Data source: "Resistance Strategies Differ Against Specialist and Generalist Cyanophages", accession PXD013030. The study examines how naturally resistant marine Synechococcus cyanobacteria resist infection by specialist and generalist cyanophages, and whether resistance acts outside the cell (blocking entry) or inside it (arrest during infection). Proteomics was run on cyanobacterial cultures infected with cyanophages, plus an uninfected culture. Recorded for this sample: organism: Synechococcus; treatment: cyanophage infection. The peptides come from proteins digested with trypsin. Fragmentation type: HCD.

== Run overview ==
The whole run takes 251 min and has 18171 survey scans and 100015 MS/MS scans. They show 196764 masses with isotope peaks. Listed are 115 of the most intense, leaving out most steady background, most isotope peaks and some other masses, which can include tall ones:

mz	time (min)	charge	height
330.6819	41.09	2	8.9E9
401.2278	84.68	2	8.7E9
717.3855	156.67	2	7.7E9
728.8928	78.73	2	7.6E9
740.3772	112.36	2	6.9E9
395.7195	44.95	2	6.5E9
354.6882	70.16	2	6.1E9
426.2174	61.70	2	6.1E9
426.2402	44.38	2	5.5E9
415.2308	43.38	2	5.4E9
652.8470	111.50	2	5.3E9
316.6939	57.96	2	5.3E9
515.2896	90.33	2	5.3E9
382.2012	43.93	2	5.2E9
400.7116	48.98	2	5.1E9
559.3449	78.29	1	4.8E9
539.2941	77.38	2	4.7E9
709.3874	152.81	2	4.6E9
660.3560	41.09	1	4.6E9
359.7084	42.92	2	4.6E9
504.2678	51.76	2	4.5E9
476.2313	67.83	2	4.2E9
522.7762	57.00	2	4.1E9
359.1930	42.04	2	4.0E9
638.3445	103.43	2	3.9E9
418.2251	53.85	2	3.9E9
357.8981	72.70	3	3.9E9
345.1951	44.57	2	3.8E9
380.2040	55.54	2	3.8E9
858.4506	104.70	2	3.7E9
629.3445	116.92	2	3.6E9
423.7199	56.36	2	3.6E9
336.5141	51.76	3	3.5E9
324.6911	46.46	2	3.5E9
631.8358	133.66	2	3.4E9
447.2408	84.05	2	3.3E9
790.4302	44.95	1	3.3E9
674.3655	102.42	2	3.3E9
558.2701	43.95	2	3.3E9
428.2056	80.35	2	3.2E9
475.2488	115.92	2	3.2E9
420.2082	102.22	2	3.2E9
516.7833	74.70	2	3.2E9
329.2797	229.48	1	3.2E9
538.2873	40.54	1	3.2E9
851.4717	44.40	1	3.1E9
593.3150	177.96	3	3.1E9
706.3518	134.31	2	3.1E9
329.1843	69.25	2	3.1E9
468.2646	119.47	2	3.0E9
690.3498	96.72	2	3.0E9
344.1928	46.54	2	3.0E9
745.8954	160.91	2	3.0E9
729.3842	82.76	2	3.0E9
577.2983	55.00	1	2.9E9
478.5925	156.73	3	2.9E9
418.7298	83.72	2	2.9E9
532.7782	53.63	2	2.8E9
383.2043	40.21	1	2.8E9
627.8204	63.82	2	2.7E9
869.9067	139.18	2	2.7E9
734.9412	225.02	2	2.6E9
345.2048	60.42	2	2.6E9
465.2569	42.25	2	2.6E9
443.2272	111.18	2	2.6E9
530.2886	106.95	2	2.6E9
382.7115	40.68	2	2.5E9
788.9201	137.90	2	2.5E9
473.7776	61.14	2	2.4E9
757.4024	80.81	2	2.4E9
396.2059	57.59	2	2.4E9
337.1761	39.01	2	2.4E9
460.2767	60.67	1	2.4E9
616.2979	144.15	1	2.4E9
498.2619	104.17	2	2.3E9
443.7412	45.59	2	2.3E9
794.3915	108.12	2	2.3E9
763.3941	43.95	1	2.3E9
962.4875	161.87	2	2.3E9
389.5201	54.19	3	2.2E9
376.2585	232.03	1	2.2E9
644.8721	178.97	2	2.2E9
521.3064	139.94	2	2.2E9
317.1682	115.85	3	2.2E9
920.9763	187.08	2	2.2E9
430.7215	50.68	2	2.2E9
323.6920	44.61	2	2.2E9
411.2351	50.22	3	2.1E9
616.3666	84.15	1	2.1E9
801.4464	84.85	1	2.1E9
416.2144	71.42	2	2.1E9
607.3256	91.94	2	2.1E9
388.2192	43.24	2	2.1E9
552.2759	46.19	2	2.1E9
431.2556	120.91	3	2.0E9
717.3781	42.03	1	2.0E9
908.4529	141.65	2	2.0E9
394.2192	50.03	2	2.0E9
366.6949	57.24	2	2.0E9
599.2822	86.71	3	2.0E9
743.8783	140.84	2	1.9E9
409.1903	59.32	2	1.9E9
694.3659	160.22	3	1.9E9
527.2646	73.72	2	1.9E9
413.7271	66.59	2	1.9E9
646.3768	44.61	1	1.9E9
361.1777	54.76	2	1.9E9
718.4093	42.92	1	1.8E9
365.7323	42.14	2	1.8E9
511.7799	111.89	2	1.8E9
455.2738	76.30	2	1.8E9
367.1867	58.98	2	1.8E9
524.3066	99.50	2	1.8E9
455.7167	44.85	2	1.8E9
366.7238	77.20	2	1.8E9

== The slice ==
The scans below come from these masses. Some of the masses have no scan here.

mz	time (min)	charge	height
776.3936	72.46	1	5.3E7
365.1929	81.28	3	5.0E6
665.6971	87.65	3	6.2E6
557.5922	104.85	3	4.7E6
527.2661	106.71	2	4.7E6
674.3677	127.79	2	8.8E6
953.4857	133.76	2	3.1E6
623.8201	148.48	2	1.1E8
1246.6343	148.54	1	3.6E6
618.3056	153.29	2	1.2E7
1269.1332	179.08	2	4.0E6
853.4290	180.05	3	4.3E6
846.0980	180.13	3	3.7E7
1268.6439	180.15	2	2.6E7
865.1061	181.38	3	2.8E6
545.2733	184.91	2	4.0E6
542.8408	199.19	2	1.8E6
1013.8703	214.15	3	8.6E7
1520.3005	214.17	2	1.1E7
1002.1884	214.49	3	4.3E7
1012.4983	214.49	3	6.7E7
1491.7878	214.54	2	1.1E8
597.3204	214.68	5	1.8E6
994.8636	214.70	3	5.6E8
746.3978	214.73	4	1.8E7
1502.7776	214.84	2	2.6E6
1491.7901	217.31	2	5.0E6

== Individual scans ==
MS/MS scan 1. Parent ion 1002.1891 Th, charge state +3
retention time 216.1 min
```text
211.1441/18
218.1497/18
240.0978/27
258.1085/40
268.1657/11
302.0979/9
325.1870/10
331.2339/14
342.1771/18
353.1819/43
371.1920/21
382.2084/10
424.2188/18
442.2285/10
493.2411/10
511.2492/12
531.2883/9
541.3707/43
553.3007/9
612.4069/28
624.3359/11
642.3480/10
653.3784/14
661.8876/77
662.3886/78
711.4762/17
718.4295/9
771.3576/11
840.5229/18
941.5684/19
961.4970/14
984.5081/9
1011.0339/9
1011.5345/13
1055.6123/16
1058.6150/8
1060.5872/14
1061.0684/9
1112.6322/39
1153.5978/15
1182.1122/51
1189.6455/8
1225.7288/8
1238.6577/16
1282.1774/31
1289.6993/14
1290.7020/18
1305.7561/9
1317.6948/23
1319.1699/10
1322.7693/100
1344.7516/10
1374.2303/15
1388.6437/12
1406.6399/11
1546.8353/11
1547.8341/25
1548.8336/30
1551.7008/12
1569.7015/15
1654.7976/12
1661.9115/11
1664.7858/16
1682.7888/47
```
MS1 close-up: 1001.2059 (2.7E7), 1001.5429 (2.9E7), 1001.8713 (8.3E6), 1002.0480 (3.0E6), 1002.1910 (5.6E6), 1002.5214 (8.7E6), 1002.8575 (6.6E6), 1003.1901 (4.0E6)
Marked peaks: 1322.7693 y(13) | 662.3886 y(13)^2 isotope | 661.8876 y(13)^2 | 1182.1122 y(23)^2 | 1682.7888 b(16) | 353.1819 b(3)-H2O | 541.3707 y(5) | 258.1085 b(2) | 1112.6322 y(11) | 1282.1774 y(25)^2 | 612.4069 y(6) | 240.0978 b(2)-H2O | 1317.6948 y(26)^2 | 371.1920 b(3) | 941.5684 y(9) | 211.1441 int(LP) | 424.2188 b(4)-H2O | 840.5229 y(8) | 218.1497 y(2) | 711.4762 y(7) | 1238.6577 y(24)^2 | 1664.7858 b(16)-H2O | 1055.6123 y(10) | 1374.2303 y(27)^2 | 1569.7015 b(15) | 1153.5978 y(22)^2 | 331.2339 y(3) | 653.3784 y(13)-NH3^2 | 961.4970 y(18)^2 | 1011.5345 y(19)^2 isotope | 1551.7008 b(15)-H2O | 1388.6437 b(14)-H2O | 1654.7976 a(16) | 511.2492 b(5)-H2O | 624.3359 b(6)-H2O | 1406.6399 b(14) | 268.1657 int(PLG) | 442.2285 b(4) | 642.3480 b(6) | 382.2084 int(PLGN) | 718.4295 y(14)^2 | 1011.0339 y(19)^2 | 984.5081 b(10)
Putative peptide: EQLASLGGEVVGEDYLPLGNTEVAPIIAK with a sodium ion in place of a proton (+21.982 Da) (unlocalised) (good)

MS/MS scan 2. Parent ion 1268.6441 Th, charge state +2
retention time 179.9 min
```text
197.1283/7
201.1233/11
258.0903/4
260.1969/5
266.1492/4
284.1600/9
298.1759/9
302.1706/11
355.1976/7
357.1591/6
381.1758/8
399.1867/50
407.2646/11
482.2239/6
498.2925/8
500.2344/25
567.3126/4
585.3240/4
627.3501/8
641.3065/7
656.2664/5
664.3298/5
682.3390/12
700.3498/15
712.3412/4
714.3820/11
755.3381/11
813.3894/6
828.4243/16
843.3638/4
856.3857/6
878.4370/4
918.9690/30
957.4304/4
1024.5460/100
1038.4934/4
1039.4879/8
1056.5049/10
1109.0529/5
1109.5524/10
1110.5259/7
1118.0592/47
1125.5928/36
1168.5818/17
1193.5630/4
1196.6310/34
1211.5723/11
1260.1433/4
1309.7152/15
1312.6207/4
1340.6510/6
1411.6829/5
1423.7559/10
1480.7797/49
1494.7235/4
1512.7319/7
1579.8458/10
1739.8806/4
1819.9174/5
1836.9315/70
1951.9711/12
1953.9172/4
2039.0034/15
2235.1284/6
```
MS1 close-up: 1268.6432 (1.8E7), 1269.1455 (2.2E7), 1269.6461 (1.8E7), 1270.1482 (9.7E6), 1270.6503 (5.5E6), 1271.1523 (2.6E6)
Marked peaks: 1024.5460 y(9) | 1836.9315 y(17) | 399.1867 int(PVSD) | 1480.7797 y(14) | 1118.0592 y(21)^2 | 1125.5928 y(10) | 1196.6310 y(11) | 918.9690 y(17)^2 | 1168.5818 y(22)^2 | 828.4243 y(7) | 2039.0034 y(19) | 1309.7152 y(12) | 700.3498 b(7) | 1951.9711 y(18) | 682.3390 b(7)-H2O | 714.3820 y(6) | 201.1233 b(2) | 407.2646 y(3) | 302.1706 b(3) | 1109.5524 y(21)-NH3^2 | 1579.8458 y(15) | 1423.7559 y(13) | 1056.5049 b(10) | 298.1759 int(VTP) | 284.1600 b(3)-H2O | 627.3501 y(5) | 498.2925 b(5) | 1512.7319 b(15) | 197.1283 int(PV) | 641.3065 int(PC(+57.02)VGNL) | 2235.1284 y(21) | 357.1591 int(PC(+57.02)V) | 1340.6510 b(13) | 1109.0529 y(21)-H2O^2 | 1819.9174 y(17)-NH3 | 656.2664 int(PVSDPC(+57.02)) | 260.1969 y(2) | 1411.6829 b(14) | 1494.7235 b(15)-H2O | 1038.4934 b(10)-H2O | 585.3240 b(6) | 1739.8806 y(16) | 258.0903 int(PC(+57.02)) | 957.4304 b(9) | 567.3126 b(6)-H2O
Putative peptide: TVTPVSDPC(+57.02)VGNLATPVNSGYFIK (firm)

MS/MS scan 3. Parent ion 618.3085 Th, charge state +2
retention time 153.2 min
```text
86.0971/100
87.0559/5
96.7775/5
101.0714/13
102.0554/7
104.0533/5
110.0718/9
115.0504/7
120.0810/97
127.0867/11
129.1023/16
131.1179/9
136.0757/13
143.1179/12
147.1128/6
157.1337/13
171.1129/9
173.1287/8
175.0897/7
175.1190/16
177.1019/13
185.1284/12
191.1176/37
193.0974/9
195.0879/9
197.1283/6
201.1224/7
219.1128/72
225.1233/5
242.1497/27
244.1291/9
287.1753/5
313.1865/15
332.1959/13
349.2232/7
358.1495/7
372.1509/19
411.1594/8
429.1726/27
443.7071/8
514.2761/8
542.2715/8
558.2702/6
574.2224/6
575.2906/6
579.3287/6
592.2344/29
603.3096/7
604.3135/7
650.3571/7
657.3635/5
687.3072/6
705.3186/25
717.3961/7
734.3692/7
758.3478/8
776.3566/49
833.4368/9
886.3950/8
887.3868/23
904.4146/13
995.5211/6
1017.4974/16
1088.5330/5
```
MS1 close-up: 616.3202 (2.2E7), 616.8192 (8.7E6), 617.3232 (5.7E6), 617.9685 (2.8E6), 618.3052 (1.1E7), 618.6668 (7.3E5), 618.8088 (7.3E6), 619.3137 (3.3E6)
Marked peaks: 86.0971 imm(L/I) | 120.0810 imm(F) | 219.1128 b(2) | 776.3566 y(7) | 191.1176 a(2) | 592.2344 y(5) | 242.1497 int(LQ) | 429.1726 y(4) | 705.3186 y(6) | 887.3868 y(8)-NH3 | 372.1509 y(3) | 1017.4974 y(9) | 313.1865 int(ALQ) | 136.0757 imm(Y) | 332.1959 b(3) | 101.0714 imm(Q) | 904.4146 y(8) | 157.1337 int(AL-CO) | 185.1284 int(AL) | 195.0879 int(GH) | 110.0718 imm(H) | 758.3478 y(7)-H2O | 411.1594 y(4)-H2O | 443.7071 y(8)-H2O^2 | 358.1495 int(YGH) | 102.0554 imm(E) | 687.3072 y(6)-H2O | 574.2224 y(5)-H2O
Putative peptide: FALQALYGHSE (firm)

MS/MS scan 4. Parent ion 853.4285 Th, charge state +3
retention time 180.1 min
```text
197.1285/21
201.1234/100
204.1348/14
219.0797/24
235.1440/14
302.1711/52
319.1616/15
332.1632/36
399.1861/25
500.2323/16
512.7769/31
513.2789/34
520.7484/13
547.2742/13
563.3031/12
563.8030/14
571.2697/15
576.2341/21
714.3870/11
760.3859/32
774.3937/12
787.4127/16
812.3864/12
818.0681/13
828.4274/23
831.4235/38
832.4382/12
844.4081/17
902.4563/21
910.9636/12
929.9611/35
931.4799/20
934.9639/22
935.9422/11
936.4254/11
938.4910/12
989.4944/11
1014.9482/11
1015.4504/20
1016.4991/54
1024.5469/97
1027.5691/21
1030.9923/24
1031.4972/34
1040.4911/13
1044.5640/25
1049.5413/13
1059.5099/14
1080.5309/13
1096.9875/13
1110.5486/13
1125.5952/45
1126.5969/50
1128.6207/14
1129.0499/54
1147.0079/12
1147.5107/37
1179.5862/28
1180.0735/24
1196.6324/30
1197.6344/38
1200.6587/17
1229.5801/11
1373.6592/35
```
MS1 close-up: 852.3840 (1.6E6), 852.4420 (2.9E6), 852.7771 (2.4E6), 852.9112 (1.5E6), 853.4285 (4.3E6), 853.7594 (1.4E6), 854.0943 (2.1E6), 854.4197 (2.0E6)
Marked peaks: 201.1234 b(2) | 1024.5469 y(9) | 1129.0499 y(21)^2 | 302.1711 b(3) | 1126.5969 y(10) isotope | 1125.5952 y(10) | 1197.6344 y(11) isotope | 1031.4972 y(19)^2 isotope | 513.2789 y(9)^2 isotope | 512.7769 y(9)^2 | 1196.6324 y(11) | 1179.5862 y(22)^2 | 1030.9923 y(19)^2 | 828.4274 y(7) | 204.1348 y(3)^2 | 563.8030 y(10)^2 isotope | 1080.5309 y(20)^2 | 563.3031 y(10)^2 | 714.3870 y(6)
Putative peptide: TVTPVSDPC(+57.02)VGNLATPVNSGYFIK with a sodium ion in place of a proton (+21.982 Da); the site is not settled (tentative)

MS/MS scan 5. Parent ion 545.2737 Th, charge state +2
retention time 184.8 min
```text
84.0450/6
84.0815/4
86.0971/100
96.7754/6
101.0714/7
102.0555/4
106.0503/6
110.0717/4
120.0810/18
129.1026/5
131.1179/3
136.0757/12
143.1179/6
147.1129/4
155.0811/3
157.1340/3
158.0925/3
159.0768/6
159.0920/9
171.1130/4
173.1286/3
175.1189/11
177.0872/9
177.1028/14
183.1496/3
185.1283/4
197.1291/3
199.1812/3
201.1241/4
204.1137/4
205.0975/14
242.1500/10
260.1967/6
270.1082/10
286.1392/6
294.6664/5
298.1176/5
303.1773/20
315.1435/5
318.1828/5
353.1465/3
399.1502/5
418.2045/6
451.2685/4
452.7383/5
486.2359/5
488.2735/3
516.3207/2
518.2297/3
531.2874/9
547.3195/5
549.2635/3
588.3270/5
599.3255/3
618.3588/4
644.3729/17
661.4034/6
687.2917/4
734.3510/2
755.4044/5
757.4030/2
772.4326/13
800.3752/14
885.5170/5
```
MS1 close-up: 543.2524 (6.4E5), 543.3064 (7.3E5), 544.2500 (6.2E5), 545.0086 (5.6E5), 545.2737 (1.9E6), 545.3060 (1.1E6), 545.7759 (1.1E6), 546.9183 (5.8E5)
Marked peaks: 86.0971 imm(L/I) | 800.3752 b(7) | 177.0872 y(2) | 159.0920 imm(W) | 101.0714 imm(Q) | 84.0450 imm(Q-NH3) | 106.0503 y(1) | 159.0768 y(2)-H2O | 486.2359 int(PMSGL) | 315.1435 b(2) | 298.1176 b(2)-NH3 | 687.2917 b(6) | 599.3255 int(PMSGLL) | 757.4030 y(8)-H2O
Putative peptide: WQPMSGLLAS (good)
Further peaks fit a co-eluting peptide: GFLQLLDQR (2+), giving 175.1189 y(1) | 205.0975 b(2) | 303.1773 y(2) | 318.1828 b(3) | 418.2045 y(3) | 531.2874 y(4) | 644.3729 y(5) | 772.4326 y(6) | 885.5170 y(7)

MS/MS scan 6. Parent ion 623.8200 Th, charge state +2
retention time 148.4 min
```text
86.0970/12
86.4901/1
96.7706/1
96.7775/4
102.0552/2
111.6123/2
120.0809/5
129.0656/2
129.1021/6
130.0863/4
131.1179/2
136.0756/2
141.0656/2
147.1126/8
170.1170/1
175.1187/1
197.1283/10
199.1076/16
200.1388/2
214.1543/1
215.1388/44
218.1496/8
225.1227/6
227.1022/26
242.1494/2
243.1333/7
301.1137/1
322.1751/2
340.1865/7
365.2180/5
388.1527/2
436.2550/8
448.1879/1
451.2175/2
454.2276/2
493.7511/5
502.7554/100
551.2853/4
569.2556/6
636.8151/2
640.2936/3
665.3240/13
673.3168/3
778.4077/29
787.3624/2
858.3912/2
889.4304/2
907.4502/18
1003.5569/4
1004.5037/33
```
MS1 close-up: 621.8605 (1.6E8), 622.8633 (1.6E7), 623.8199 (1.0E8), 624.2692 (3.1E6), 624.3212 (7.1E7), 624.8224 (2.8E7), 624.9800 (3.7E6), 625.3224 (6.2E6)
Marked peaks: 502.7554 y(9)^2 | 215.1388 a(2) | 1004.5037 y(9) | 778.4077 y(7) | 227.1022 int(PE) | 907.4502 y(8) | 199.1076 int(PE-CO) | 665.3240 y(6) | 86.0970 imm(L/I) | 436.2550 y(4) | 147.1126 y(1) | 218.1496 y(2) | 243.1333 b(2) | 340.1865 b(3) | 129.1021 y(1)-H2O | 569.2556 int(PELND) | 225.1227 b(2)-H2O | 365.2180 y(3) | 493.7511 y(9)-H2O^2 | 120.0809 imm(F) | 551.2853 y(5) | 130.0863 y(1)-NH3 | 640.2936 int(PELNDA) | 102.0552 a(1) | 322.1751 b(3)-H2O | 454.2276 y(8)^2 | 200.1388 y(2)-H2O | 451.2175 b(4)-H2O | 301.1137 int(NDA)
Putative peptide: ELPELNDAFAK (firm)

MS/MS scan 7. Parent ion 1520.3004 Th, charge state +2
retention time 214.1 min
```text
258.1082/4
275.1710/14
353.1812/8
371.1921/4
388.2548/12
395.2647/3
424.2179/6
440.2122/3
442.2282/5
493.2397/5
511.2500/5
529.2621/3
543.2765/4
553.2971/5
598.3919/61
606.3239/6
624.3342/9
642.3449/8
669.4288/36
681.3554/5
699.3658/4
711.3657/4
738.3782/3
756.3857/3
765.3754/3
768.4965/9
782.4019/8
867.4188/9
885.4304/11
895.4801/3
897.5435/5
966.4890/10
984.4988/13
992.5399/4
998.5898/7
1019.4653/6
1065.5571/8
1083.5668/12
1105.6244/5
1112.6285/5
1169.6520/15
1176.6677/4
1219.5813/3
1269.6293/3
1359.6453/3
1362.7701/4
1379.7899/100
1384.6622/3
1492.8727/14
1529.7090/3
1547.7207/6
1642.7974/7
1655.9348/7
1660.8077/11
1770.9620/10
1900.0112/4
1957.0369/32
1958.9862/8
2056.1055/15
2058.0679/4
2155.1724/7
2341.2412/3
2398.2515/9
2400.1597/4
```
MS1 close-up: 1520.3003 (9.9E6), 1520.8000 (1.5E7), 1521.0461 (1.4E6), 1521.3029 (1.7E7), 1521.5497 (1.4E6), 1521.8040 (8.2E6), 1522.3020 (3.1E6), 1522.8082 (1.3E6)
Marked peaks: nothing assigned
Putative peptide: not identified

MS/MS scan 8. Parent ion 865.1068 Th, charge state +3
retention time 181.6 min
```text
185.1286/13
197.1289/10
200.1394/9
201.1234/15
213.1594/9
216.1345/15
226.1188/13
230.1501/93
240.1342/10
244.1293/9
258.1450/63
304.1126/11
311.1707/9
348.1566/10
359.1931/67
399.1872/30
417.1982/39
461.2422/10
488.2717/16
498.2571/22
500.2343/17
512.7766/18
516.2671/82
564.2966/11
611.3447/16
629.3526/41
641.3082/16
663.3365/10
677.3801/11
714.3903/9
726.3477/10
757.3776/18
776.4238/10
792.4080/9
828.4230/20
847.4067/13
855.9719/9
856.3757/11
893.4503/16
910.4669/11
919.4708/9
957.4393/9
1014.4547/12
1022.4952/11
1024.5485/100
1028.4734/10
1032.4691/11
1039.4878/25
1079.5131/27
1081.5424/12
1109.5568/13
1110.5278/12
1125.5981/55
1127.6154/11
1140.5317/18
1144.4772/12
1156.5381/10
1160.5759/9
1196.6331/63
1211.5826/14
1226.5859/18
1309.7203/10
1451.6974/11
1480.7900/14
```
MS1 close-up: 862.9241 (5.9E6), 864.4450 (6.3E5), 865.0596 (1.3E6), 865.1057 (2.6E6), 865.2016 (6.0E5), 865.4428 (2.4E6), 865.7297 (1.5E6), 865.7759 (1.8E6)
Marked peaks: 1024.5485 y(9) | 230.1501 a(2) | 359.1931 b(3) | 258.1450 b(2) | 1196.6331 y(11) | 1125.5981 y(10) | 399.1872 int(PVSD) | 828.4230 y(7) | 512.7766 y(9)^2 | 757.3776 b(7) | 641.3082 int(PC(+57.02)VGNL) | 201.1234 int(VT) | 1480.7900 y(14) | 1109.5568 y(21)-NH3^2 | 185.1286 int(LA) | 1014.4547 b(9) | 1451.6974 b(14)-NH3 | 910.4669 y(8)-NH3 | 197.1289 int(PV) | 1309.7203 y(12) | 240.1342 b(2)-H2O | 714.3903 y(6) | 311.1707 int(PVN)
Putative peptide: (+57.02)-TVTPVSDPC(+57.02)VGNLATPVNSGYFIK (tentative)

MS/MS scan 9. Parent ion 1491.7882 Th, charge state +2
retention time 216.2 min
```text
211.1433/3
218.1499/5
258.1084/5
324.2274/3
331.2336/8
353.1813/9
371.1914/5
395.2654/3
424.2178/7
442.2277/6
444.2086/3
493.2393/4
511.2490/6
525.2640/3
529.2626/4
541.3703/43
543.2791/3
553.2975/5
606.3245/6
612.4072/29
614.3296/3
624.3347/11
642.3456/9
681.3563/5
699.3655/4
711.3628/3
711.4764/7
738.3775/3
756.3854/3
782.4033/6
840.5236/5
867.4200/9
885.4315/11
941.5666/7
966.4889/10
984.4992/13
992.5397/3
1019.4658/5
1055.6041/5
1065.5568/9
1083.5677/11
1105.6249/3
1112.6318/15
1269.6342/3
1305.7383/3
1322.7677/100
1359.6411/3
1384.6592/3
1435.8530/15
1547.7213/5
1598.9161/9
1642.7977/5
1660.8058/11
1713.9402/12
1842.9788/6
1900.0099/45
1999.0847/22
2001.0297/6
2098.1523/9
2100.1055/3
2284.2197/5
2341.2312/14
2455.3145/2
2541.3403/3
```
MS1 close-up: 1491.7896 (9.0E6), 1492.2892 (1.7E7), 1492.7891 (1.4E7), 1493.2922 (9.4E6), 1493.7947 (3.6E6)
Against scan 1, the neutral mass is about 21.98 Da lighter. Recurring here: that scan's y(5), y(6), y(7), y(8), y(9), y(10), y(11) and y(13). Shifted by that mass: that scan's b(14) to 1384.6592, b(15) to 1547.7213, b(16) to 1660.8058.
Marked peaks: 1322.7677 y(13) | 1900.0099 y(18) | 541.3703 y(5) | 612.4072 y(6) | 1999.0847 y(19) | 1435.8530 y(14) | 1112.6318 y(11) | 2341.2312 y(23) | 984.4992 b(10) | 1713.9402 y(16) | 885.4315 b(9) | 1083.5677 b(11) | 624.3347 b(6)-H2O | 1660.8058 b(16) | 966.4889 b(10)-H2O | 2098.1523 y(20) | 1598.9161 y(15) | 642.3456 b(6) | 867.4200 b(9)-H2O | 1065.5568 b(11)-H2O | 353.1813 b(3)-H2O | 331.2336 y(3) | 424.2178 b(4)-H2O | 941.5666 y(9) | 711.4764 y(7) | 1842.9788 y(17) | 511.2490 b(5)-H2O | 442.2277 b(4) | 681.3563 b(7)-H2O | 1642.7977 b(16)-H2O | 1055.6041 y(10) | 1547.7213 b(15) | 258.1084 b(2) | 2284.2197 y(22) | 840.5236 y(8) | 218.1499 y(2) | 371.1914 b(3) | 699.3655 b(7) | 529.2626 b(5) | 738.3775 b(8)-H2O | 1384.6592 b(14) | 1269.6342 b(13) | 395.2654 int(APII) | 1305.7383 y(13)-NH3 | 324.2274 int(LPL) | 756.3854 b(8) | 211.1433 int(LP) | 444.2086 int(NTEV) | 2541.3403 y(25)
Putative peptide: EQLASLGGEVVGEDYLPLGNTEVAPIIAK (firm)

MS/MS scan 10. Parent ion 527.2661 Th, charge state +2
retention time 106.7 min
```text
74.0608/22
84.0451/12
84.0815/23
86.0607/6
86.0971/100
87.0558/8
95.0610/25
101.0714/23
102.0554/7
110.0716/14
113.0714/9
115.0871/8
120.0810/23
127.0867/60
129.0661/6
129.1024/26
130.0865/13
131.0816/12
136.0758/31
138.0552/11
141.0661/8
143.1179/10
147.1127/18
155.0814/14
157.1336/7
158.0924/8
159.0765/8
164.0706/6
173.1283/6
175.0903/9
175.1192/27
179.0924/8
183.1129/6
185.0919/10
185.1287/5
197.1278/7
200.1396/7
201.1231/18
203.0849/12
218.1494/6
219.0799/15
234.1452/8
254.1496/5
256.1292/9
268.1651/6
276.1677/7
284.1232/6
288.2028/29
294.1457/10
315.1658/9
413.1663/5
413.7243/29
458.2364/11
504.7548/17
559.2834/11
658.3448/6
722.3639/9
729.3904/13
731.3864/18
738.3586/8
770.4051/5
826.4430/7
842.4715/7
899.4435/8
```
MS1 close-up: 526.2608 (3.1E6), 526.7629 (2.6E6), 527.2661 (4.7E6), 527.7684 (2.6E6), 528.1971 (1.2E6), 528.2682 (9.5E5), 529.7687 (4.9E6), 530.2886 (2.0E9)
Marked peaks: 86.0971 imm(L/I) | 127.0867 a(1) | 136.0758 imm(Y) | 129.1024 y(1)-H2O | 84.0815 imm(K-NH3) | 120.0810 imm(F) | 201.1231 y(2)-NH3 | 147.1127 y(1) | 155.0814 b(1) | 130.0865 y(1)-NH3 | 84.0451 imm(E-H2O) | 256.1292 a(2) | 899.4435 y(7) | 200.1396 y(2)-H2O | 102.0554 imm(E) | 218.1494 y(2) | 284.1232 b(2) | 413.1663 b(3) | 770.4051 y(6)
Putative peptide: (+57.02)-PEEIFYAK (tentative)

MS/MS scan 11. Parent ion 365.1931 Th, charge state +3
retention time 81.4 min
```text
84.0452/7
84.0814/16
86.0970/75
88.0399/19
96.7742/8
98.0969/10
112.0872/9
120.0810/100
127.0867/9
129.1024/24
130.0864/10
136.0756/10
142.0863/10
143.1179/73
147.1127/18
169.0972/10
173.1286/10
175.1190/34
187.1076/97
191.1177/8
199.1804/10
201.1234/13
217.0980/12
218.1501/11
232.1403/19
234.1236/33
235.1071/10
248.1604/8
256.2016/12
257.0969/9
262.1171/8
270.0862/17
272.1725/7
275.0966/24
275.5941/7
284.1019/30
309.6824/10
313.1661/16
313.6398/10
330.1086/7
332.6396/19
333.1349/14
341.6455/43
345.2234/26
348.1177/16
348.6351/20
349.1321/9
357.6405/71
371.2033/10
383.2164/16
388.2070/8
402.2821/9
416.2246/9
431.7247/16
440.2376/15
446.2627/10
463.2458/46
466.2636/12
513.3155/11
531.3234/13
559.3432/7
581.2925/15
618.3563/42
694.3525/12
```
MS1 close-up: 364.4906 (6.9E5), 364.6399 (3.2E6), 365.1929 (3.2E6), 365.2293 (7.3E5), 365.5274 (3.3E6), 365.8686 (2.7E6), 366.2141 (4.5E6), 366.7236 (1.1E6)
Marked peaks: 120.0810 imm(F) | 187.1076 a(2) | 618.3563 y(5) | 175.1190 y(1) | 88.0399 a(1) | 84.0814 imm(K-NH3) | 383.2164 y(6)^2 | 431.7247 y(7)-NH3^2 | 440.2376 y(7)^2 | 531.3234 y(4) | 513.3155 y(4)-H2O | 309.6824 y(5)^2 | 112.0872 imm(R-NH3) | 402.2821 y(3) | 84.0452 imm(E-H2O)
Putative peptide: DVNFSEVKR (firm)

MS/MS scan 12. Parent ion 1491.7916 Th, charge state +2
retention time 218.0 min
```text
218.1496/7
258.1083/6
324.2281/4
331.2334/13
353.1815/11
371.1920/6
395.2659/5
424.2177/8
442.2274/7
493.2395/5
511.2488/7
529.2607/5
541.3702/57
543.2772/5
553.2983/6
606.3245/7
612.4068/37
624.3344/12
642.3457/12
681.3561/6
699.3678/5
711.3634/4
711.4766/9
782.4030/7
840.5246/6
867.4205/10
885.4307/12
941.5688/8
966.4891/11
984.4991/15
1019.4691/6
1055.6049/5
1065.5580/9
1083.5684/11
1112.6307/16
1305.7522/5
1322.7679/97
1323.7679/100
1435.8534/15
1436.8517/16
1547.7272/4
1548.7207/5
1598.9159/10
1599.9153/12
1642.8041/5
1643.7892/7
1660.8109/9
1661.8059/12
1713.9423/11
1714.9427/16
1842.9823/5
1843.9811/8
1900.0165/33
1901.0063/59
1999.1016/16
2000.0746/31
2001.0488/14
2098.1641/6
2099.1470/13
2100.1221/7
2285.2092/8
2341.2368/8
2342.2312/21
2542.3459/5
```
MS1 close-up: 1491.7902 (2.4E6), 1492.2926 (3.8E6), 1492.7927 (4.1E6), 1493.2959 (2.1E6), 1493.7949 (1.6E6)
Same precursor as scan 9, but 2 min later. Recurring here: scan 9's y(11), y(13), y(14), y(15), y(16), y(17), y(18) and y(23).
Marked peaks: 1323.7679 y(13) isotope | 1322.7679 y(13) | 1901.0063 y(18) isotope | 541.3702 y(5) | 612.4068 y(6) | 1900.0165 y(18) | 2342.2312 y(23) isotope | 1436.8517 y(14) isotope | 1112.6307 y(11) | 1714.9427 y(16) isotope | 1435.8534 y(14) | 984.4991 b(10) | 331.2334 y(3) | 1661.8059 b(16) isotope | 885.4307 b(9) | 624.3344 b(6)-H2O | 1599.9153 y(15) isotope | 642.3457 b(6) | 966.4891 b(10)-H2O | 1713.9423 y(16) | 353.1815 b(3)-H2O | 1083.5684 b(11) | 867.4205 b(9)-H2O | 1598.9159 y(15) | 1065.5580 b(11)-H2O | 711.4766 y(7) | 1660.8109 b(16) | 424.2177 b(4)-H2O | 2341.2368 y(23) | 941.5688 y(9) | 1843.9811 y(17) isotope | 1643.7892 b(16)-NH3 | 442.2274 b(4) | 511.2488 b(5)-H2O | 218.1496 y(2) | 258.1083 b(2) | 681.3561 b(7)-H2O | 840.5246 y(8) | 371.1920 b(3) | 1055.6049 y(10) | 1642.8041 b(16)-H2O | 1548.7207 b(15) isotope | 1842.9823 y(17) | 699.3678 b(7) | 1305.7522 y(13)-NH3 | 395.2659 int(APII) | 529.2607 b(5) | 324.2281 int(LPL) | 1547.7272 b(15)
Putative peptide: EQLASLGGEVVGEDYLPLGNTEVAPIIAK (firm)

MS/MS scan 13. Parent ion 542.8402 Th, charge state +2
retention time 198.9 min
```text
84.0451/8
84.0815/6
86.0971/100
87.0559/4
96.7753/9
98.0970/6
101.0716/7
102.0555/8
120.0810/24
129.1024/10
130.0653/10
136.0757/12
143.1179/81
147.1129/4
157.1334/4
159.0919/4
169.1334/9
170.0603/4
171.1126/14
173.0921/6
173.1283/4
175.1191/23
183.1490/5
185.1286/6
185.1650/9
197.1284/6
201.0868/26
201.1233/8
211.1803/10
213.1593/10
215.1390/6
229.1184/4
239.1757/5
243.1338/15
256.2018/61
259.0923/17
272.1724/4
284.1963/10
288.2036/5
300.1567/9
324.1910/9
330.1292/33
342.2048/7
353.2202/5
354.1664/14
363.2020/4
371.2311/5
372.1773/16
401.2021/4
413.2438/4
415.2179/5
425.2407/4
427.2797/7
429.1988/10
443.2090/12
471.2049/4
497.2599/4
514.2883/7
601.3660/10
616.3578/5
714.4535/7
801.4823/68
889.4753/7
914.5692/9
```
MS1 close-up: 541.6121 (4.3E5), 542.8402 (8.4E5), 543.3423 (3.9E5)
Marked peaks: 86.0971 imm(L/I) | 143.1179 a(1) | 801.4823 y(7) | 256.2018 a(2) | 201.0868 int(AE) | 175.1191 y(1) | 243.1338 int(EL) | 171.1126 b(1) | 284.1963 b(2) | 601.3660 y(5) | 914.5692 y(8) | 84.0451 imm(E-H2O) | 102.0555 imm(E) | 201.1233 int(IS) | 714.4535 y(6) | 173.0921 int(AE-CO) | 215.1390 int(EL-CO) | 185.1286 int(IA) | 371.2311 b(3) | 353.2202 b(3)-H2O | 288.2036 y(2) | 173.1283 int(IS-CO) | 157.1334 int(IA-CO) | 401.2021 int(SIAE)
Putative peptide: (+57.02)-LISIAELIR (good)

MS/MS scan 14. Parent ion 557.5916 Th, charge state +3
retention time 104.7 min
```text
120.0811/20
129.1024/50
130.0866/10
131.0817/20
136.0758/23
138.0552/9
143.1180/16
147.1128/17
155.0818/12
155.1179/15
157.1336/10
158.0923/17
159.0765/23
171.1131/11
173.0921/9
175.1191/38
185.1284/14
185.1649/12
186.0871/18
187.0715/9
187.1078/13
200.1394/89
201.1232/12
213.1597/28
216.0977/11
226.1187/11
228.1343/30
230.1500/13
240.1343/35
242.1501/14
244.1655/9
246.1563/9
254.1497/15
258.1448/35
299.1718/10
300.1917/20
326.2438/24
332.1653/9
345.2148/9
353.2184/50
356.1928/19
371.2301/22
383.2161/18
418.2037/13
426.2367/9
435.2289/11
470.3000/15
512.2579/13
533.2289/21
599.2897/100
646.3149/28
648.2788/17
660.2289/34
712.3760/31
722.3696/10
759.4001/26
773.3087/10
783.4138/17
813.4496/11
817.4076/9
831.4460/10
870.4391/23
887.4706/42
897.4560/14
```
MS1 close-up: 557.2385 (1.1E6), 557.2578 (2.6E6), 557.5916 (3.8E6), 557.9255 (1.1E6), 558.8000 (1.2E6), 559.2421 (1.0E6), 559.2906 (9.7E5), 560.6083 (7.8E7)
Marked peaks: 599.2897 y(5) | 175.1191 y(1) | 660.2289 b(6) | 712.3760 y(6) | 383.2161 y(3) | 783.4138 y(7) | 158.0923 y(1)-NH3 | 897.4560 y(8) | 512.2579 y(4) | 773.3087 b(7) | 299.1718 int(INA) | 246.1563 y(2)
Putative peptide: C(+57.02)PTDADINAISEHAR picked at isotope +1 (firm)

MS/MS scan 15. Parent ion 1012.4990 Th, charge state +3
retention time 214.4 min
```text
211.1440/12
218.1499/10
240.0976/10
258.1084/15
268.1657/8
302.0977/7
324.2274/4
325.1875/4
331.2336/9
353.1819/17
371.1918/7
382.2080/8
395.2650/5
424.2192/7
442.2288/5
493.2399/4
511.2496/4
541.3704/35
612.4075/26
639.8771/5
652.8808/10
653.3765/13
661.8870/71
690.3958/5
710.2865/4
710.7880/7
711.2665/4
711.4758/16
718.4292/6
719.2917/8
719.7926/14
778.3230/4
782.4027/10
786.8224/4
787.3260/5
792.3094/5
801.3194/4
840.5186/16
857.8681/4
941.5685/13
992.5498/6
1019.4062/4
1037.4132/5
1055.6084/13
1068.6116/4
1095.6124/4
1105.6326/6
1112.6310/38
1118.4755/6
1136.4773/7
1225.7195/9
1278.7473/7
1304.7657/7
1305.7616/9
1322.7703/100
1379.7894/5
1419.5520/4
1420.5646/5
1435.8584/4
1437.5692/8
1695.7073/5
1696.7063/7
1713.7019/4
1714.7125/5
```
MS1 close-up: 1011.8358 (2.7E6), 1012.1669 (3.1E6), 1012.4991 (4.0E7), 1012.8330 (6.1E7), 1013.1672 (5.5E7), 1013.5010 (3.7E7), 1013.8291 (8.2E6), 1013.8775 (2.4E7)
Relative to scan 12, the neutral mass is about 52.91 Da heavier. Shared peaks include scan 12's y(6), y(7), y(8), y(9), y(10), y(11), y(13) and y(14). Moved by the same mass: scan 12's b(10) to 1037.4132, b(11) to 1136.4773, b(16) to 1713.7019.
Marked peaks: 1322.7703 y(13) | 661.8870 y(13)^2 | 1112.6310 y(11) | 541.3704 y(5) | 612.4075 y(6) | 353.1819 b(3)-H2O | 711.4758 y(7) | 840.5186 y(8) | 258.1084 b(2) | 1055.6084 y(10) | 653.3765 y(13)-NH3^2 | 941.5685 y(9) | 211.1440 int(LP) | 218.1499 y(2) | 240.0976 b(2)-H2O | 652.8808 y(13)-H2O^2 | 1305.7616 y(13)-H2O isotope | 331.2336 y(3) | 1225.7195 y(12) | 268.1657 int(PLG) | 1437.5692 b(14) | 382.2080 int(PLGN) | 424.2192 b(4)-H2O | 1136.4773 b(11) | 371.1918 b(3) | 302.0977 int(GED) | 1304.7657 y(13)-H2O | 1696.7063 b(16)-H2O isotope | 718.4292 y(14)^2 | 1118.4755 b(11)-H2O | 395.2650 int(APII) | 1037.4132 b(10) | 1420.5646 b(14)-H2O isotope | 1695.7073 b(16)-H2O | 1714.7125 b(16) isotope | 442.2288 b(4) | 1435.8584 y(14) | 1019.4062 b(10)-H2O | 1713.7019 b(16) | 511.2496 b(5)-H2O | 1419.5520 b(14)-H2O | 324.2274 int(LPL) | 1095.6124 y(11)-NH3
Putative peptide: EQLASLGGEVVGEDYLPLGNTEVAPIIAK with an iron(III) ion in place of three protons (+52.911 Da) (unlocalised) (good)

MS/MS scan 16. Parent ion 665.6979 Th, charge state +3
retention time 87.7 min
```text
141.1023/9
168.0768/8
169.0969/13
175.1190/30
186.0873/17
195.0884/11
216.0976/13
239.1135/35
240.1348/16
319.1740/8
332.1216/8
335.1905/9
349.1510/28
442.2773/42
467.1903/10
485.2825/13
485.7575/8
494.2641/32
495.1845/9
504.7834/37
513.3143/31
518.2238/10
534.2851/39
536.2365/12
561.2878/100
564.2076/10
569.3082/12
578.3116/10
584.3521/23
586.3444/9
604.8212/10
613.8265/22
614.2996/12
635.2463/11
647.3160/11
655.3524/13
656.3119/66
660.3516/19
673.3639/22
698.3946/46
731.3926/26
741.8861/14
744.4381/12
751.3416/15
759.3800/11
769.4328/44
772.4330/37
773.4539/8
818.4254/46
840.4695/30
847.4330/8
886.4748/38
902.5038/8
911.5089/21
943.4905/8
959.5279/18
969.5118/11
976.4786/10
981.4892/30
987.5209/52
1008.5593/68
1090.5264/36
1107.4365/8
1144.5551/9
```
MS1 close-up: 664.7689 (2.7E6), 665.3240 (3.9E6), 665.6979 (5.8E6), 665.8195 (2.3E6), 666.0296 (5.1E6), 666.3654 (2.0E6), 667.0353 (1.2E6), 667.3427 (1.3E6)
Marked peaks: 1008.5593 y(11) | 987.5209 b(10) | 698.3946 y(7) | 769.4328 y(8) | 442.2773 y(4) | 886.4748 b(9) | 504.7834 y(11)^2 | 772.4330 b(8) | 494.2641 b(10)^2 | 513.3143 y(5) | 175.1190 y(1) | 840.4695 y(9) | 584.3521 y(6) | 673.3639 b(7) | 613.8265 b(13)^2 | 911.5089 y(10) | 959.5279 a(10) | 186.0873 int(AN) | 240.1348 int(PAA) | 741.8861 b(16)^2 | 216.0976 int(NT) | 169.0969 int(PA) | 485.2825 b(5) | 655.3524 b(7)-H2O | 569.3082 b(6)-NH3 | 744.4381 a(8) | 969.5118 b(10)-H2O | 578.3116 b(12)^2 | 604.8212 b(13)-H2O^2 | 141.1023 int(PA-CO)
Putative peptide: RGTAVTSVNTPAAANAAPVAR (firm)

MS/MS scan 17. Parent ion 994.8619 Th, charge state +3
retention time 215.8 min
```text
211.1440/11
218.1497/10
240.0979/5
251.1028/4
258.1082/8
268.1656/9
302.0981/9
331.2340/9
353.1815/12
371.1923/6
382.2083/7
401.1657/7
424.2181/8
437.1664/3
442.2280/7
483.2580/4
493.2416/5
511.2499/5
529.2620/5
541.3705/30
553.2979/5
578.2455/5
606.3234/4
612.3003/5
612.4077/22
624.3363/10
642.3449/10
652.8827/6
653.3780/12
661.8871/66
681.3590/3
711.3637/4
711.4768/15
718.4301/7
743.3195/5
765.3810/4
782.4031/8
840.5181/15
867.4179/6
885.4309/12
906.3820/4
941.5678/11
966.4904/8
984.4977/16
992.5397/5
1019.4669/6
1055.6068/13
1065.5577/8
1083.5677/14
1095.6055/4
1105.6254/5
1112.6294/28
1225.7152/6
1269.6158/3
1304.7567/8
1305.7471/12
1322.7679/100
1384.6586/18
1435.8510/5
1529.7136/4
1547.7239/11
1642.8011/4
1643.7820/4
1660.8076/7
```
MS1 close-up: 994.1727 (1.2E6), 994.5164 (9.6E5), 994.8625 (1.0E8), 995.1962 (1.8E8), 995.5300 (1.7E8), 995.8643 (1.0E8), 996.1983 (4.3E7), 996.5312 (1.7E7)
The same neutral mass as scan 9, in a different charge state and at about the same time. The peaks in common include scan 9's y(6), y(7), y(8), y(9), y(10), y(11), y(13) and y(14).
Marked peaks: 1322.7679 y(13) | 661.8871 y(13)^2 | 541.3705 y(5) | 1112.6294 y(11) | 612.4077 y(6) | 1384.6586 b(14) | 984.4977 b(10) | 711.4768 y(7) | 840.5181 y(8) | 1083.5677 b(11) | 1055.6068 y(10) | 653.3780 y(13)-NH3^2 | 1305.7471 y(13)-NH3 | 885.4309 b(9) | 353.1815 b(3)-H2O | 1547.7239 b(15) | 941.5678 y(9) | 211.1440 int(LP) | 218.1497 y(2) | 624.3363 b(6)-H2O | 642.3449 b(6) | 302.0981 int(GED) | 268.1656 int(PLG) | 331.2340 y(3) | 424.2181 b(4)-H2O | 1065.5577 b(11)-H2O | 258.1082 b(2) | 966.4904 b(10)-H2O | 1304.7567 y(13)-H2O | 442.2280 b(4) | 1660.8076 b(16) | 401.1657 int(VGED) | 382.2083 int(PLGN) | 718.4301 y(14)^2 | 1225.7152 y(12) | 371.1923 b(3) | 867.4179 b(9)-H2O | 652.8827 y(13)-H2O^2 | 612.3003 int(PLGNTE) | 240.0979 b(2)-H2O | 511.2499 b(5)-H2O | 529.2620 b(5) | 1435.8510 y(14) | 483.2580 int(PLGNT) | 1095.6055 y(11)-NH3 | 1529.7136 b(15)-H2O | 1642.8011 b(16)-H2O | 1643.7820 b(16)-NH3 | 681.3590 b(7)-H2O
Putative peptide: EQLASLGGEVVGEDYLPLGNTEVAPIIAK (firm)

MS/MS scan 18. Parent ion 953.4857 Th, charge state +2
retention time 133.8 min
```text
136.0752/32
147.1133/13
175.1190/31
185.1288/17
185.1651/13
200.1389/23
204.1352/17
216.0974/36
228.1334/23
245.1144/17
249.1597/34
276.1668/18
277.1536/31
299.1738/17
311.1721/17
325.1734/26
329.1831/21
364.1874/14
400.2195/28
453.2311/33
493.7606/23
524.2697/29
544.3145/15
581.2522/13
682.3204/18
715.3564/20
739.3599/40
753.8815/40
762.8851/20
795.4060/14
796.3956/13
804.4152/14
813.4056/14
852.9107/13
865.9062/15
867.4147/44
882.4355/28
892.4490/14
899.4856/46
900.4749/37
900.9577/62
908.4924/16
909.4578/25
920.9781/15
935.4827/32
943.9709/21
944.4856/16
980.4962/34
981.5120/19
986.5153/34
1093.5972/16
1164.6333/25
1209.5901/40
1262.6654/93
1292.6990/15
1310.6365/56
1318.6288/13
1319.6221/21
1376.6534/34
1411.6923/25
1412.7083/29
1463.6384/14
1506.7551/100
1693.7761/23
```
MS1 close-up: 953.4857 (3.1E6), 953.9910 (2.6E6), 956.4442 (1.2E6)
Marked peaks: 1506.7551 y(14) | 1310.6365 y(12) | 753.8815 y(14)^2 | 1209.5901 y(11) | 216.0974 int(TGG) | 136.0752 imm(Y) | 175.1190 y(1) | 882.4355 y(7) | 400.2195 b(4) | 909.4578 y(17)-NH3^2 | 329.1831 int(LNT) | 981.5120 y(8) | 276.1668 y(2) | 682.3204 y(5) | 299.1738 b(3) | 311.1721 int(LNT-H2O) | 185.1288 b(2) | 944.4856 p-H2O^2 | 795.4060 y(6) | 804.4152 y(15)^2 | 364.1874 int(SLY) | 852.9107 y(16)-NH3^2
Putative peptide: ALNTPVTGGNVSLYNETR (firm)

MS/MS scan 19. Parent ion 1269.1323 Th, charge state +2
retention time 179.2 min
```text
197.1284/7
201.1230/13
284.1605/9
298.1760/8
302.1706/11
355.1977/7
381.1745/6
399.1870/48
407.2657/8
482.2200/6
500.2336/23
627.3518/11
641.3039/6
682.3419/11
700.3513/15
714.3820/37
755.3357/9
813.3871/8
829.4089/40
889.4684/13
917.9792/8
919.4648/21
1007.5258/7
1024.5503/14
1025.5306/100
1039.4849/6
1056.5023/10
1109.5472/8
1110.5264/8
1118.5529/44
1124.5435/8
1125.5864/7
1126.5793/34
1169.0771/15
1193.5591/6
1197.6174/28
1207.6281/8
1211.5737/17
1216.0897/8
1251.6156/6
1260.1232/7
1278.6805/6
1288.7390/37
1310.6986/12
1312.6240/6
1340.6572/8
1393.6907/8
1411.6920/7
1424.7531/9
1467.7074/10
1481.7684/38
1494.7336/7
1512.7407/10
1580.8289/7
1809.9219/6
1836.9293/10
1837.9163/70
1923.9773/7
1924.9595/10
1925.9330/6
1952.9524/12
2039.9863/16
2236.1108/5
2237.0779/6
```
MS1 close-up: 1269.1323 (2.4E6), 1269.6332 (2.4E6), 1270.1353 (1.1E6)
Relative to scan 2, the neutral mass is about 0.98 Da heavier. The peaks in common include that scan's b(7), b(10), b(13), b(14), b(15), y(3), y(5) and y(6). Shifted by that mass: scan 2's y(7) to 829.4089, y(9) to 1025.5306, y(10) to 1126.5793, y(11) to 1197.6174, y(12) to 1310.6986.
Marked peaks: 1025.5306 y(9) | 1837.9163 y(17) | 399.1870 int(PVSD) | 1118.5529 y(21)^2 | 829.4089 y(7) | 1481.7684 y(14) | 714.3820 y(6) | 1126.5793 y(10) | 1197.6174 y(11) | 919.4648 y(17)^2 | 2039.9863 y(19) | 1169.0771 y(22)^2 | 700.3513 b(7) | 201.1230 b(2) | 1952.9524 y(18) | 1310.6986 y(12) | 627.3518 y(5) | 302.1706 b(3) | 682.3419 b(7)-H2O | 1056.5023 b(10) | 1512.7407 b(15) | 1424.7531 y(13) | 284.1605 b(3)-H2O | 298.1760 int(VTP) | 407.2657 y(3) | 1393.6907 b(14)-H2O | 1340.6572 b(13) | 1109.5472 y(10)-NH3 | 1494.7336 b(15)-H2O | 197.1284 int(PV) | 1260.1232 p-H2O^2 | 1007.5258 y(9)-H2O | 1411.6920 b(14) | 1580.8289 y(15) | 641.3039 int(PC(+57.02)VGNL) | 2236.1108 y(21)
Putative peptide: TVTPVSDPC(+57.02)VGNLATPVN(+0.98)SGYFIK (firm)

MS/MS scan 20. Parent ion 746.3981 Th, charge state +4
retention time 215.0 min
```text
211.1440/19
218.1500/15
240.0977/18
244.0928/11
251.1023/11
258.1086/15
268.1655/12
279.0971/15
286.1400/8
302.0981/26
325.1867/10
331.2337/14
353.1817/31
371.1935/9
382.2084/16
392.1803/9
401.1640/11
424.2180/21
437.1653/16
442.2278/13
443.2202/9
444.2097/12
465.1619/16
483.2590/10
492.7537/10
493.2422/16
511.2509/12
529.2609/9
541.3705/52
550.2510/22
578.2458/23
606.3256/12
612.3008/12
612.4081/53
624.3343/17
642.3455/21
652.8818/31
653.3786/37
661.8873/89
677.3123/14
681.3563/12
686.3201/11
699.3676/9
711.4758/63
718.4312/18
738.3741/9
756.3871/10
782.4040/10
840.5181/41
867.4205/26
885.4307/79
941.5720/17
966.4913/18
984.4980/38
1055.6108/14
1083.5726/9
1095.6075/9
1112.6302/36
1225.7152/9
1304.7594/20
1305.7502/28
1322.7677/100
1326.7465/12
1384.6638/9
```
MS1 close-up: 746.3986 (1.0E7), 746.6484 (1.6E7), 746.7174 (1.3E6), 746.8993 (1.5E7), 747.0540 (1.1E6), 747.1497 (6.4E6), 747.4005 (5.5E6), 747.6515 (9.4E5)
The same neutral mass as scan 17, at another charge. Shared peaks include that scan's y(8), y(9), y(10), y(11), y(12), y(13), y(13)^2 and y(14)^2.
Marked peaks: 1322.7677 y(13) | 661.8873 y(13)^2 | 885.4307 b(9) | 711.4758 y(7) | 612.4081 y(6) | 541.3705 y(5) | 840.5181 y(8) | 984.4980 b(10) | 653.3786 y(13)-NH3^2 | 1112.6302 y(11) | 652.8818 y(13)-H2O^2 | 353.1817 b(3)-H2O | 1305.7502 y(13)-NH3 | 302.0981 int(GED) | 867.4205 b(9)-H2O | 424.2180 b(4)-H2O | 642.3455 b(6) | 1304.7594 y(13)-H2O | 211.1440 int(LP) | 240.0977 b(2)-H2O | 966.4913 b(10)-H2O | 718.4312 y(14)^2 | 941.5720 y(9) | 624.3343 b(6)-H2O | 382.2084 int(PLGN) | 465.1619 int(GEDY) | 279.0971 int(DY) | 258.1086 b(2) | 218.1500 y(2) | 1055.6108 y(10) | 331.2337 y(3) | 442.2278 b(4) | 268.1655 int(PLG) | 612.3008 int(PLGNTE) | 681.3563 b(7)-H2O | 444.2097 int(NTEV) | 511.2509 b(5)-H2O | 401.1640 int(VGED) | 244.0928 int(GGE) | 251.1023 int(DY-CO) | 756.3871 b(8) | 483.2590 int(PLGNT) | 738.3741 b(8)-H2O | 699.3676 b(7) | 1225.7152 y(12) | 392.1803 int(DYL) | 1384.6638 b(14) | 371.1935 b(3) | 1083.5726 b(11) | 529.2609 b(5) | 1095.6075 y(11)-NH3 | 286.1400 int(GEV)
Putative peptide: EQLASLGGEVVGEDYLPLGNTEVAPIIAK (firm)

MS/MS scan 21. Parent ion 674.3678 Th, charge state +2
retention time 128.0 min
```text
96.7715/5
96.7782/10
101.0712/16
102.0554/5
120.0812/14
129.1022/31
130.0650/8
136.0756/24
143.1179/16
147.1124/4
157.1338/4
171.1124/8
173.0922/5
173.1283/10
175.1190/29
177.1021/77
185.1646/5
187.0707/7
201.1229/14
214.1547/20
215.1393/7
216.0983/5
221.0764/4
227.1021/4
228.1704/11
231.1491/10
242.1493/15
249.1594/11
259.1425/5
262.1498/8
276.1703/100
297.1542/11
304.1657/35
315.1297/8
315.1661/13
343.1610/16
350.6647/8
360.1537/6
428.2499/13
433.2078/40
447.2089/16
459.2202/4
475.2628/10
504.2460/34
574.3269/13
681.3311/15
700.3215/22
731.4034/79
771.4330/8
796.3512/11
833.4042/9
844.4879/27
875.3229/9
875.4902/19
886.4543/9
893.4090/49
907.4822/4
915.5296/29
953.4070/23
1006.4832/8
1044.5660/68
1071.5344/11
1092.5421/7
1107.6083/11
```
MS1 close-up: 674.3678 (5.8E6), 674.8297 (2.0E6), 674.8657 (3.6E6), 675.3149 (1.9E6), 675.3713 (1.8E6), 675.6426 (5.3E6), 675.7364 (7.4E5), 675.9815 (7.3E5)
Marked peaks: 276.1703 y(2) | 731.4034 y(7) | 177.1021 a(1) | 1044.5660 y(10) | 433.2078 b(3) | 304.1657 b(2) | 504.2460 b(4) | 915.5296 y(9) | 175.1190 y(1) | 844.4879 y(8) | 143.1179 int(LG-CO) | 242.1493 int(ALG) | 120.0812 imm(F) | 201.1229 int(TV) | 173.1283 int(TV-CO) | 171.1124 int(LG) | 259.1425 y(2)-NH3 | 102.0554 imm(E)
Putative peptide: (+57.02)-FVEALGPTVTTR (fair)

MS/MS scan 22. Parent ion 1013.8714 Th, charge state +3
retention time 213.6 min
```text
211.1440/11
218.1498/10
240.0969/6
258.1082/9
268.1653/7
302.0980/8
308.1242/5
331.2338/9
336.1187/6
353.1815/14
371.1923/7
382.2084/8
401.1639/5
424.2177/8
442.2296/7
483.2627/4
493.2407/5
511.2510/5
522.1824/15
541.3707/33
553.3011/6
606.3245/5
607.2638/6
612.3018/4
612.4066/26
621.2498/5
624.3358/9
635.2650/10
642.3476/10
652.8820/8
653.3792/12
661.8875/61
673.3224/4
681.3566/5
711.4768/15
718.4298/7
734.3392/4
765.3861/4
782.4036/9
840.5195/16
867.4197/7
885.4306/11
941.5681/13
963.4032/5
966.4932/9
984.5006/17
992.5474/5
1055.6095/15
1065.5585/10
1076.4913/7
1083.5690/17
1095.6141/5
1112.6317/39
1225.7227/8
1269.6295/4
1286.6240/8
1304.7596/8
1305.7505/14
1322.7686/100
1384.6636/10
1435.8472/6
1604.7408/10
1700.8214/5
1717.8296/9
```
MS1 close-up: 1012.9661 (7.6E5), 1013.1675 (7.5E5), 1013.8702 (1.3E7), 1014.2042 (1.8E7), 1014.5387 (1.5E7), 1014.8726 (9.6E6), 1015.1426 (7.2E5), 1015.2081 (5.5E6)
Marked peaks: nothing assigned
Putative peptide: no confident match

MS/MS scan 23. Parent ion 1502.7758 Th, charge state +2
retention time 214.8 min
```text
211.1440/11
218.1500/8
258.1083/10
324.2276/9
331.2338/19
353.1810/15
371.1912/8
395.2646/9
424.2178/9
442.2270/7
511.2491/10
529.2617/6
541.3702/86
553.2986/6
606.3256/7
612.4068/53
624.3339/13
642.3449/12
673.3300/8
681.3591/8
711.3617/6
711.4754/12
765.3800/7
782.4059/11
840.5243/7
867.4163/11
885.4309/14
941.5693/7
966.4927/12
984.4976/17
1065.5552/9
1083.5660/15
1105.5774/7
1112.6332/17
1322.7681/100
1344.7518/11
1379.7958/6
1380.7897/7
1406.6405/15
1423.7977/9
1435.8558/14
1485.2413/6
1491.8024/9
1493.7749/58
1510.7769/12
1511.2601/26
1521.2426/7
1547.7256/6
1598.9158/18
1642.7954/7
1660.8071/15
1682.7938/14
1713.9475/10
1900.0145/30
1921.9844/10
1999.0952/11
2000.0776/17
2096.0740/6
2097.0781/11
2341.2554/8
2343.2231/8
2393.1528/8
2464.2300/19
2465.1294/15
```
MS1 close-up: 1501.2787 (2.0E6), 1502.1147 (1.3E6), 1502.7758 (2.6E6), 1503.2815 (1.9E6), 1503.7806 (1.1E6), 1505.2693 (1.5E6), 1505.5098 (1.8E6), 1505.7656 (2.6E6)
Same neutral mass as scan 1, in a different charge state. The peaks in common include scan 1's y(3), y(5), y(6), y(7), y(8), y(9), y(11) and y(13).
Marked peaks: 1322.7681 y(13) | 541.3702 y(5) | 1493.7749 p-H2O^2 | 612.4068 y(6) | 331.2338 y(3) | 1598.9158 y(15) | 1112.6332 y(11) | 984.4976 b(10) | 353.1810 b(3)-H2O | 1406.6405 b(14) | 1083.5660 b(11) | 1682.7938 b(16) | 1435.8558 y(14) | 885.4309 b(9) | 624.3339 b(6)-H2O | 642.3449 b(6) | 966.4927 b(10)-H2O | 711.4754 y(7) | 867.4163 b(9)-H2O | 211.1440 int(LP) | 258.1083 b(2) | 511.2491 b(5)-H2O | 1921.9844 y(18) | 1713.9475 y(16) | 424.2178 b(4)-H2O | 1065.5552 b(11)-H2O | 324.2276 int(LPL) | 395.2646 int(APII) | 371.1912 b(3) | 2393.1528 b(23) | 218.1500 y(2) | 681.3591 b(7)-H2O | 941.5693 y(9) | 840.5243 y(8) | 442.2270 b(4) | 529.2617 b(5)
Putative peptide: EQLASLGGEVVGEDYLPLGNTEVAPIIAK with a sodium ion in place of a proton (+21.982 Da) (unlocalised) (good)

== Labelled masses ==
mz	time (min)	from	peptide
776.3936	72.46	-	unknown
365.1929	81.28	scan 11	DVNFSEVKR
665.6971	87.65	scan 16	RGTAVTSVNTPAAANAAPVAR
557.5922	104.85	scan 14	C(+57.02)PTDADINAISEHAR picked at isotope +1
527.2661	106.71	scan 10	(+57.02)-PEEIFYAK (only a guess)
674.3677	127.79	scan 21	(+57.02)-FVEALGPTVTTR (uncertain)
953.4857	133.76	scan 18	ALNTPVTGGNVSLYNETR
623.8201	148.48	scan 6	ELPELNDAFAK
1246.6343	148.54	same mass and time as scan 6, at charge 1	ELPELNDAFAK
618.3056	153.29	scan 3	FALQALYGHSE
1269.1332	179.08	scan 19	TVTPVSDPC(+57.02)VGNLATPVN(+0.98)SGYFIK
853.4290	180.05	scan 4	TVTPVSDPC(+57.02)VGNLATPVNSGYFIK + a sodium ion in place of a proton (+21.982 Da) (site open) (only a guess)
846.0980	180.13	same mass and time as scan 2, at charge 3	TVTPVSDPC(+57.02)VGNLATPVNSGYFIK
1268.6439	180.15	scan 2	TVTPVSDPC(+57.02)VGNLATPVNSGYFIK
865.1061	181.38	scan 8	(+57.02)-TVTPVSDPC(+57.02)VGNLATPVNSGYFIK (only a guess)
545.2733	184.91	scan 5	WQPMSGLLAS
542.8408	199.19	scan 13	(+57.02)-LISIAELIR
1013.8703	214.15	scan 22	unknown
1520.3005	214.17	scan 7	unknown
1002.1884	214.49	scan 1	EQLASLGGEVVGEDYLPLGNTEVAPIIAK and a sodium ion in place of a proton (+21.982 Da), position not fixed by the fragments
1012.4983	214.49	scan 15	EQLASLGGEVVGEDYLPLGNTEVAPIIAK plus an iron(III) ion in place of three protons (+52.911 Da), site not determined
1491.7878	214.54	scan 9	EQLASLGGEVVGEDYLPLGNTEVAPIIAK
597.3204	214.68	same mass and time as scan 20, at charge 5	EQLASLGGEVVGEDYLPLGNTEVAPIIAK
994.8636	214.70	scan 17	EQLASLGGEVVGEDYLPLGNTEVAPIIAK
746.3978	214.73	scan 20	EQLASLGGEVVGEDYLPLGNTEVAPIIAK
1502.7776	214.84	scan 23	EQLASLGGEVVGEDYLPLGNTEVAPIIAK with a sodium ion in place of a proton (+21.982 Da); the site is not settled
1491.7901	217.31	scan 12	EQLASLGGEVVGEDYLPLGNTEVAPIIAK